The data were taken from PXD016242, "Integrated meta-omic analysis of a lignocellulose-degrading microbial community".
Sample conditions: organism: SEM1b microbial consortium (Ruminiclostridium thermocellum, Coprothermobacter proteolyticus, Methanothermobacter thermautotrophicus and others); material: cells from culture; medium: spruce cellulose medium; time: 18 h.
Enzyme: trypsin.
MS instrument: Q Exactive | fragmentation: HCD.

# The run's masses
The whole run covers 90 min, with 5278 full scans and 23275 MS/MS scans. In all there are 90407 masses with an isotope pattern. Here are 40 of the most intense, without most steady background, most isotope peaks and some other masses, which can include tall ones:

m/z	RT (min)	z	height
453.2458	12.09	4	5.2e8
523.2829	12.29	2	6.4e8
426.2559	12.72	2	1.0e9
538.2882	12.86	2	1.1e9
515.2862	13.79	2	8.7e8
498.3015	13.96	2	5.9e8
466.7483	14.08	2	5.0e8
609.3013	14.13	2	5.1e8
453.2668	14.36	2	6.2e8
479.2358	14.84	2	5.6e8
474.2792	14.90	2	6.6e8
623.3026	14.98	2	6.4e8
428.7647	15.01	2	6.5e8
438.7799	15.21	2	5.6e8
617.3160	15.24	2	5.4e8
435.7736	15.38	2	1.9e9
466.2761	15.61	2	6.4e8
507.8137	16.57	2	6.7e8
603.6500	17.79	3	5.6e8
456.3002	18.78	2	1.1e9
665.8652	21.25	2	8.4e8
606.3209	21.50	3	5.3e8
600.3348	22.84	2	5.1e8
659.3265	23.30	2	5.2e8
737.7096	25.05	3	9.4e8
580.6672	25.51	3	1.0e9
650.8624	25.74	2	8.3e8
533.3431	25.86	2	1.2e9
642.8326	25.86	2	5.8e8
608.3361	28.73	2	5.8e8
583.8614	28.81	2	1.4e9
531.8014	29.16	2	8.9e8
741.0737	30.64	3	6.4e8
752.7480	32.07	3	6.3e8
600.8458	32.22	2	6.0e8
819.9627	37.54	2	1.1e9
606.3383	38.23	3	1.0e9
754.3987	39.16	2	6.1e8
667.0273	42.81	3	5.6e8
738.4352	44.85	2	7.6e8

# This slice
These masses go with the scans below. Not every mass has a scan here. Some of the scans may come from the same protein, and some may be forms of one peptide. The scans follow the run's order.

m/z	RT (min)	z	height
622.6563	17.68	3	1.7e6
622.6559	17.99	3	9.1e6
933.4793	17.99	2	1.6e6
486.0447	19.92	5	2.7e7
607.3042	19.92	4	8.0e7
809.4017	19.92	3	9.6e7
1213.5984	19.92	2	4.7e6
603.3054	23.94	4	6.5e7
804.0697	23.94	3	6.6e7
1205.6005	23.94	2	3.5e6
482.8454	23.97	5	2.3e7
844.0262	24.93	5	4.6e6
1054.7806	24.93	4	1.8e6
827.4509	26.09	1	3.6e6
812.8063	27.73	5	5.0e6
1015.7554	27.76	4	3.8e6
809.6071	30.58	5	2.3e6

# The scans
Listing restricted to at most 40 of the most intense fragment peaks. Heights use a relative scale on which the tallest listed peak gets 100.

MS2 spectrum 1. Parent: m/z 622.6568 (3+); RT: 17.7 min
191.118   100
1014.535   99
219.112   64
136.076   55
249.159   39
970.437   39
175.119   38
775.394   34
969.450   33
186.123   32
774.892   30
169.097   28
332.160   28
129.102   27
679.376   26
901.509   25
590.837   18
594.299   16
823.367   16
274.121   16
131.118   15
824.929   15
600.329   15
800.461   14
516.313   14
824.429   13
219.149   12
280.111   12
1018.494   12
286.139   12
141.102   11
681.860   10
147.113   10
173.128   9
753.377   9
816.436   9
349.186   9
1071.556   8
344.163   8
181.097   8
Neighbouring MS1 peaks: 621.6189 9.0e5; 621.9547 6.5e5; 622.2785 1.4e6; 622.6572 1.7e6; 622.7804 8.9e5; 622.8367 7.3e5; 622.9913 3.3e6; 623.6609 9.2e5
Candidate sequences: {"AFVGEYK[Carbamidomethyl]PTHYLLDR": "75%"}
Fragment annotation:
191.118   100 a2
1014.535   99 y8
219.112   64 b2
136.076   55 imm(Y)
249.159   39 ?
970.437   39 ?
175.119   38 y1
775.394   34 y12^2 iso1
969.450   33 ?
186.123   32 ?
774.892   30 y12^2
169.097   28 ?
332.160   28 ?
129.102   27 ?
679.376   26 y5
901.509   25 ?
590.837   18 ?
594.299   16 b10^2
823.367   16 ?
274.121   16 ?
131.118   15 ?
824.929   15 y13^2 iso1
600.329   15 y9^2
800.461   14 ?
516.313   14 y4
824.429   13 y13^2
219.149   12 ?
280.111   12 ?
1018.494   12 ?
286.139   12 internal VGE
141.102   11 ?
681.860   10 y10^2
147.113   10 ?
173.128   9 ?
753.377   9 ?
816.436   9 y6
349.186   9 internal YK[Carbamidomethyl]
1071.556   8 ?
344.163   8 ?
181.097   8 ?

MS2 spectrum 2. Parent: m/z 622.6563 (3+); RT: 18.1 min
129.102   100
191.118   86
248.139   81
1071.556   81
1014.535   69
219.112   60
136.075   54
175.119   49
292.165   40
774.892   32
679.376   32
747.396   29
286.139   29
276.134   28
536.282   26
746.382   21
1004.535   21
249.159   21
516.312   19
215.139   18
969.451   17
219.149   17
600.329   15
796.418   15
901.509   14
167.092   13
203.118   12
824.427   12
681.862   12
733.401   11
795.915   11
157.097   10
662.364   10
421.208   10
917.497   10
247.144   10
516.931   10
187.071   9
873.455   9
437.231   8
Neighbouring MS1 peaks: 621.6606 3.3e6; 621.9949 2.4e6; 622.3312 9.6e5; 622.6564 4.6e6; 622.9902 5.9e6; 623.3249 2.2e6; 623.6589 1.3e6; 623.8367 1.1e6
Candidate sequences: {"AFVGEYKPTH[Carbamidomethyl]YLLDR": "90%"}
Fragment annotation:
129.102   100 internal VG-CO
191.118   86 a2
248.139   81 ?
1071.556   81 y8
1014.535   69 ?
219.112   60 b2
136.075   54 imm(Y)
175.119   49 y1
292.165   40 internal YK
774.892   32 y12^2
679.376   32 y5
747.396   29 ?
286.139   29 internal VGE
276.134   28 ?
536.282   26 y8^2
746.382   21 y11^2
1004.535   21 ?
249.159   21 ?
516.312   19 y4
215.139   18 ?
969.451   17 ?
219.149   17 internal FV-CO
600.329   15 y9^2
796.418   15 ?
901.509   14 ?
167.092   13 ?
203.118   12 ?
824.427   12 y13^2
681.862   12 y10^2
733.401   11 ?
795.915   11 ?
157.097   10 internal VG
662.364   10 ?
421.208   10 internal EYK
917.497   10 ?
247.144   10 internal FV
516.931   10 y12^3
187.071   9 internal GE
873.455   9 y6
437.231   8 y6^2

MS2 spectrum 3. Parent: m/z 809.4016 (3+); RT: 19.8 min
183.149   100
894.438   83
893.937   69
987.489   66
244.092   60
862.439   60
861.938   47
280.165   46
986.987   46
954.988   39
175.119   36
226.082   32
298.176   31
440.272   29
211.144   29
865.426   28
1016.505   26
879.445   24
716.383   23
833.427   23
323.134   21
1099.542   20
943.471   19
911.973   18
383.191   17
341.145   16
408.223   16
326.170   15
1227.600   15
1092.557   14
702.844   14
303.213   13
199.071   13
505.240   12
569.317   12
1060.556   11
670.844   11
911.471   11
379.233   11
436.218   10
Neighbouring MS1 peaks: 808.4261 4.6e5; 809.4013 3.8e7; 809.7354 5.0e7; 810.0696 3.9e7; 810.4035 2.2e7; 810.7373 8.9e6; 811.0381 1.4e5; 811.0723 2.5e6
Candidate sequences: {"ENPISVGPLDLQM[Oxidation]HYFEHKR": "99%"}
Fragment annotation:
183.149   100 internal PI-CO
894.438   83 y14^2 iso1
893.937   69 y14^2
987.489   66 y16^2 iso1
244.092   60 b2
862.439   60 y14-CH4SO^2 iso1
861.938   47 y14-CH4SO^2
280.165   46 internal PIS-H2O
986.987   46 y16^2
954.988   39 y16-CH4SO^2
175.119   36 y1
226.082   32 b2-H2O
298.176   31 internal PIS
440.272   29 y3
211.144   29 internal PI
865.426   28 y13^2
1016.505   26 y7
879.445   24 y6
716.383   23 y5
833.427   23 y13-CH4SO^2
323.134   21 b3-H2O
1099.542   20 y8-CH4SO
943.471   19 y15^2
911.973   18 y15-CH4SO^2 iso1
383.191   17 internal GPLD
341.145   16 b3
408.223   16 ?
326.170   15 internal PLD
1227.600   15 y9-CH4SO
1092.557   14 ?
702.844   14 y10^2
303.213   13 y2
199.071   13 ?
505.240   12 ?
569.317   12 y4
1060.556   11 ?
670.844   11 y10-CH4SO^2
911.471   11 y15-CH4SO^2
379.233   11 ?
436.218   10 b4-H2O

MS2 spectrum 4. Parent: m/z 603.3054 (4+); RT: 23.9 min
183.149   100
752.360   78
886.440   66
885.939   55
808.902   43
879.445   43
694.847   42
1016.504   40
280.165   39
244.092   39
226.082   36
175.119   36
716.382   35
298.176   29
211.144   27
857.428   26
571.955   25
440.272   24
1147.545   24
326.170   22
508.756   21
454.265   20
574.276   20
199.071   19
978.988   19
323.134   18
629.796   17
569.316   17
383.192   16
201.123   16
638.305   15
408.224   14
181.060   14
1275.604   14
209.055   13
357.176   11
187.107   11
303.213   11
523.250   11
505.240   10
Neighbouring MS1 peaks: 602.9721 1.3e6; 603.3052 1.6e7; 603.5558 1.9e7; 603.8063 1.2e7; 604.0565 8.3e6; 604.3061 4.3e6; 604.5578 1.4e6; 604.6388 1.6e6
Against scan 3, this peptide measures about 15.99 Da lighter. Shared peaks include scan 3's b2, y1, y2, y3, y4, y5, y6 and y7. Moved by the same mass, divided by the ion's charge: scan 3's y10^2 to 694.85, y13^2 to 857.43, y14^2 to 885.94, y16^2 to 978.99.
Candidate sequences: {"ENPISVGPLDLQMHYFEHKR": "99%"}
Fragment annotation:
183.149   100 internal PI-CO
752.360   78 y11^2
886.440   66 y14^2 iso1
885.939   55 y14^2
808.902   43 y12^2
879.445   43 y6
694.847   42 y10^2
1016.504   40 y7
280.165   39 internal PIS-H2O
244.092   39 b2
226.082   36 b2-H2O
175.119   36 y1
716.382   35 y5
298.176   29 internal PIS
211.144   27 internal PI
857.428   26 y13^2
571.955   25 y13^3
440.272   24 y3
1147.545   24 y8
326.170   22 internal PLD
508.756   21 y7^2
454.265   20 internal PISVG
574.276   20 y8^2
199.071   19 ?
978.988   19 y16^2
323.134   18 b3-H2O
629.796   17 y9-NH3^2
569.316   17 y4
383.192   16 internal GPLD
201.123   16 internal IS
638.305   15 y9^2
408.224   14 ?
181.060   14 ?
1275.604   14 y9
209.055   13 ?
357.176   11 internal DLQ
187.107   11 internal SV
303.213   11 y2
523.250   11 b5-H2O
505.240   10 ?

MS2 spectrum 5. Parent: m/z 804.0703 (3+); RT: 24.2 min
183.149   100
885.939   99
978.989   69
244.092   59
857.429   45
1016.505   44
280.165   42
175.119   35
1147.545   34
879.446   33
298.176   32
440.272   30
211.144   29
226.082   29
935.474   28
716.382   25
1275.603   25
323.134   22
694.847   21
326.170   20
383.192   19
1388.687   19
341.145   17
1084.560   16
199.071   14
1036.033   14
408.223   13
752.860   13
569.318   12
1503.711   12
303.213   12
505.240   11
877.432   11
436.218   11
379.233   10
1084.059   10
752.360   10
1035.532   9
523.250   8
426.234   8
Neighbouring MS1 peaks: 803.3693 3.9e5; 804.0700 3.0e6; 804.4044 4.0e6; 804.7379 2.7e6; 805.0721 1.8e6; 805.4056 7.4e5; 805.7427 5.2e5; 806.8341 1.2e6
Same neutral mass as scan 4, in a different charge state and at about the same time. Recurring here: that scan's y7, y8, y9, y10^2, y11^2, y13^2, y14^2 and y16^2.
Candidate sequences: {"ENPISVGPLDLQMHYFEHKR": "99%"}
Fragment annotation:
183.149   100 internal PI-CO
885.939   99 y14^2
978.989   69 y16^2
244.092   59 b2
857.429   45 y13^2
1016.505   44 y7
280.165   42 internal PIS-H2O
175.119   35 y1
1147.545   34 y8
879.446   33 y6
298.176   32 internal PIS
440.272   30 y3
211.144   29 internal PI
226.082   29 b2-H2O
935.474   28 y15^2
716.382   25 y5
1275.603   25 y9
323.134   22 b3-H2O
694.847   21 y10^2
326.170   20 internal PLD
383.192   19 internal GPLD
1388.687   19 y10
341.145   17 b3
1084.560   16 y18^2 iso1
199.071   14 ?
1036.033   14 y17^2 iso1
408.223   13 ?
752.860   13 y11^2 iso1
569.318   12 y4
1503.711   12 y11
303.213   12 y2
505.240   11 ?
877.432   11 y14-NH3^2
436.218   11 b4-H2O
379.233   10 ?
1084.059   10 y18^2
752.360   10 y11^2
1035.532   9 y17^2
523.250   8 b5-H2O
426.234   8 ?

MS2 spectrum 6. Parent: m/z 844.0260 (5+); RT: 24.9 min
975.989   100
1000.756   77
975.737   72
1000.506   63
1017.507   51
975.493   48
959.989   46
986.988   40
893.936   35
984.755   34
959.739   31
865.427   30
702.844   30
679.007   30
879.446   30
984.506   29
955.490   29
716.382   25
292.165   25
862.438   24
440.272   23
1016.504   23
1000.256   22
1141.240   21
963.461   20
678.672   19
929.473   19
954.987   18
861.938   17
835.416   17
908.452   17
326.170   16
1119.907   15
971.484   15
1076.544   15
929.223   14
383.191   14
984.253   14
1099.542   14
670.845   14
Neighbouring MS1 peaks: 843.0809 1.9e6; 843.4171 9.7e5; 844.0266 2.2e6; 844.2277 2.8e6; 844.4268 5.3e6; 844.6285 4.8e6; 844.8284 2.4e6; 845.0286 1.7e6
Compared with scan 3, the neutral mass is about 1789.91 Da heavier. The peaks in common include scan 3's y3, y5, y6, y7, y10^2, y13^2, y14^2 and y16^2.
Candidate sequences: {"AFVGEYKPTHYLLDRENPISVGPLDLQM[Oxidation]HYFEHKR": "90%"}
Fragment annotation:
975.989   100 ?
1000.756   77 ?
975.737   72 ?
1000.506   63 ?
1017.507   51 b17^2
975.493   48 b9-H2O
959.989   46 ?
986.988   40 y16^2
893.936   35 y14^2
984.755   34 ?
959.739   31 ?
865.427   30 y13^2
702.844   30 y10^2
679.007   30 b17^3 iso1
879.446   30 y6
984.506   29 ?
955.490   29 y16-CH4SO^2 iso1
716.382   25 y5
292.165   25 ?
862.438   24 y14-CH4SO^2 iso1
440.272   23 y3
1016.504   23 y7
1000.256   22 ?
1141.240   21 y28^3
963.461   20 ?
678.672   19 b17^3
929.473   19 ?
954.987   18 y16-CH4SO^2
861.938   17 y14-CH4SO^2
835.416   17 ?
908.452   17 ?
326.170   16 internal PLD
1119.907   15 ?
971.484   15 ?
1076.544   15 ?
929.223   14 ?
383.191   14 internal GPLD
984.253   14 ?
1099.542   14 y8-CH4SO
670.845   14 y10-CH4SO^2

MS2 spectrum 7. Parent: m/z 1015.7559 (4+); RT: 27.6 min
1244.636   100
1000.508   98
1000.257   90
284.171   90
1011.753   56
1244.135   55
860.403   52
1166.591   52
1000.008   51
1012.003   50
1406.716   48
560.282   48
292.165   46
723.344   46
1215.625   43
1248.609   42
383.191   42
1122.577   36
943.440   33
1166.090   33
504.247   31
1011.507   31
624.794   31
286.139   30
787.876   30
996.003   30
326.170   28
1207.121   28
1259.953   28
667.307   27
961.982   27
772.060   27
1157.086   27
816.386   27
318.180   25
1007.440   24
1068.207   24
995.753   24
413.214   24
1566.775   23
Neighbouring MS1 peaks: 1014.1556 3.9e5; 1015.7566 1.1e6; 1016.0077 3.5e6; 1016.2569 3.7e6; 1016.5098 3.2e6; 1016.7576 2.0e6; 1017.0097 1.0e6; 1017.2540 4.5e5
Relative to scan 6, this peptide measures about 156.10 Da lighter. Moved by the same mass, divided by the ion's charge: scan 6's y3 to 284.17 (y2 here), y5 to 560.28 (y4 here), y6 to 723.34 (y5 here), y7 to 860.40 (y6 here), y10^2 to 624.79 (y9^2 here).
Candidate sequences: {"AFVGEYKPTHYLLDRENPISVGPLDLQM[Oxidation]HYFEHK": "90%"}
Fragment annotation:
1244.636   100 b22^2 iso1
1000.508   98 ?
1000.257   90 ?
284.171   90 y2
1011.753   56 prec-NH3^4 iso1
1244.135   55 b22^2
860.403   52 y6
1166.591   52 b20^2 iso1
1000.008   51 ?
1012.003   50 prec-NH3^4 iso2
1406.716   48 b12
560.282   48 y4
292.165   46 internal YK
723.344   46 y5
1215.625   43 b21^2
1248.609   42 ?
383.191   42 internal GPLD
1122.577   36 b19^2
943.440   33 y7-CH4SO
1166.090   33 b20^2
504.247   31 b5
1011.507   31 prec-NH3^4
624.794   31 y9^2
286.139   30 internal VGE
787.876   30 ?
996.003   30 ?
326.170   28 internal PLD
1207.121   28 b21-NH3^2
1259.953   28 ?
667.307   27 b6
961.982   27 ?
772.060   27 ?
1157.086   27 b20-H2O^2
816.386   27 ?
318.180   25 b3
1007.440   24 y7
1068.207   24 ?
995.753   24 ?
413.214   24 y3
1566.775   23 y13-CH4SO

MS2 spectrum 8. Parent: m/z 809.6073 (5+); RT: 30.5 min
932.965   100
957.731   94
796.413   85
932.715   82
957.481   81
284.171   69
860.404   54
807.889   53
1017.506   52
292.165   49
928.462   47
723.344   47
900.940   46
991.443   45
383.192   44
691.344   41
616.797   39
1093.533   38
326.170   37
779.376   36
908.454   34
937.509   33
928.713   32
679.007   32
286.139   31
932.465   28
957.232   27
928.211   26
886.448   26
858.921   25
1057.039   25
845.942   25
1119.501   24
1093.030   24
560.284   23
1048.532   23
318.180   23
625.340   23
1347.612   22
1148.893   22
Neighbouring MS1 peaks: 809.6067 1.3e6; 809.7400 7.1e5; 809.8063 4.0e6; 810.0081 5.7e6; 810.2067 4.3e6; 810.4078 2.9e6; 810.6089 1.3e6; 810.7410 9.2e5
Compared with scan 7, the neutral mass is about 15.99 Da lighter. Recurring here: that scan's b3, y2, y4, y5 and y6. Shifted by that mass, divided by the ion's charge: scan 7's y7 to 991.44, y9^2 to 616.80.
Candidate sequences: {"AFVGEYKPTHYLLDRENPISVGPLDLQMHYFEHK": "90%"}
Fragment annotation:
932.965   100 ?
957.731   94 ?
796.413   85 ?
932.715   82 ?
957.481   81 y16^2
284.171   69 y2
860.404   54 y6
807.889   53 y13^2
1017.506   52 b17^2
292.165   49 ?
928.462   47 ?
723.344   47 y5
900.940   46 y15^2
991.443   45 y7
383.192   44 internal GPLD
691.344   41 ?
616.797   39 y9^2
1093.533   38 ?
326.170   37 internal PLD
779.376   36 y12^2
908.454   34 ?
937.509   33 ?
928.713   32 ?
679.007   32 ?
286.139   31 internal VGE
932.465   28 ?
957.232   27 ?
928.211   26 ?
886.448   26 ?
858.921   25 ?
1057.039   25 ?
845.942   25 ?
1119.501   24 y8
1093.030   24 ?
560.284   23 y4
1048.532   23 ?
318.180   23 b3
625.340   23 ?
1347.612   22 y10
1148.893   22 ?

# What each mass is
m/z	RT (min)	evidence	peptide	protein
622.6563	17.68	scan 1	AFVGEYK[Carbamidomethyl]PTHYLLDR (uncertain)	Pyruvate flavodoxin/ferredoxin oxidoreductase domain protein (A3DI15), if the peptide is right
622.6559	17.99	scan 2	AFVGEYKPTH[Carbamidomethyl]YLLDR	Pyruvate flavodoxin/ferredoxin oxidoreductase domain protein (A3DI15)
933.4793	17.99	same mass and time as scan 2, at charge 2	AFVGEYKPTH[Carbamidomethyl]YLLDR	Pyruvate flavodoxin/ferredoxin oxidoreductase domain protein (A3DI15)
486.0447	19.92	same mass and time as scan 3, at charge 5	ENPISVGPLDLQM[Oxidation]HYFEHKR	Pyruvate flavodoxin/ferredoxin oxidoreductase domain protein (A3DI15)
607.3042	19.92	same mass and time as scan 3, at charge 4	ENPISVGPLDLQM[Oxidation]HYFEHKR	Pyruvate flavodoxin/ferredoxin oxidoreductase domain protein (A3DI15)
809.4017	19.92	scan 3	ENPISVGPLDLQM[Oxidation]HYFEHKR	Pyruvate flavodoxin/ferredoxin oxidoreductase domain protein (A3DI15)
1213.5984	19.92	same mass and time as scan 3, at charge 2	ENPISVGPLDLQM[Oxidation]HYFEHKR	Pyruvate flavodoxin/ferredoxin oxidoreductase domain protein (A3DI15)
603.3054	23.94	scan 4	ENPISVGPLDLQMHYFEHKR	Pyruvate flavodoxin/ferredoxin oxidoreductase domain protein (A3DI15)
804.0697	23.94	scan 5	ENPISVGPLDLQMHYFEHKR	Pyruvate flavodoxin/ferredoxin oxidoreductase domain protein (A3DI15)
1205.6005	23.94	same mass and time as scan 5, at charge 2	ENPISVGPLDLQMHYFEHKR	Pyruvate flavodoxin/ferredoxin oxidoreductase domain protein (A3DI15)
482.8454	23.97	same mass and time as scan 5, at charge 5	ENPISVGPLDLQMHYFEHKR	Pyruvate flavodoxin/ferredoxin oxidoreductase domain protein (A3DI15)
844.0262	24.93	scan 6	AFVGEYKPTHYLLDRENPISVGPLDLQM[Oxidation]HYFEHKR	Pyruvate flavodoxin/ferredoxin oxidoreductase domain protein (A3DI15)
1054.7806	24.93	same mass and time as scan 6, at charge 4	AFVGEYKPTHYLLDRENPISVGPLDLQM[Oxidation]HYFEHKR	Pyruvate flavodoxin/ferredoxin oxidoreductase domain protein (A3DI15)
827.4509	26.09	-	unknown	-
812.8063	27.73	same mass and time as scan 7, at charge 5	AFVGEYKPTHYLLDRENPISVGPLDLQM[Oxidation]HYFEHK	Pyruvate flavodoxin/ferredoxin oxidoreductase domain protein (A3DI15)
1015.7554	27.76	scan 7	AFVGEYKPTHYLLDRENPISVGPLDLQM[Oxidation]HYFEHK	Pyruvate flavodoxin/ferredoxin oxidoreductase domain protein (A3DI15)
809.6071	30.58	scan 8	AFVGEYKPTHYLLDRENPISVGPLDLQMHYFEHK	Pyruvate flavodoxin/ferredoxin oxidoreductase domain protein (A3DI15)

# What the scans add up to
- Scans 2, 3, 4, 5, 6, 7 and 8: 4 peptides of Pyruvate flavodoxin/ferredoxin oxidoreductase domain protein (Cthe_2392, A3DI15, Acetivibrio thermocellus). These scans cover residues 189-223 of its 394 residues. Scan 1 may belong here too.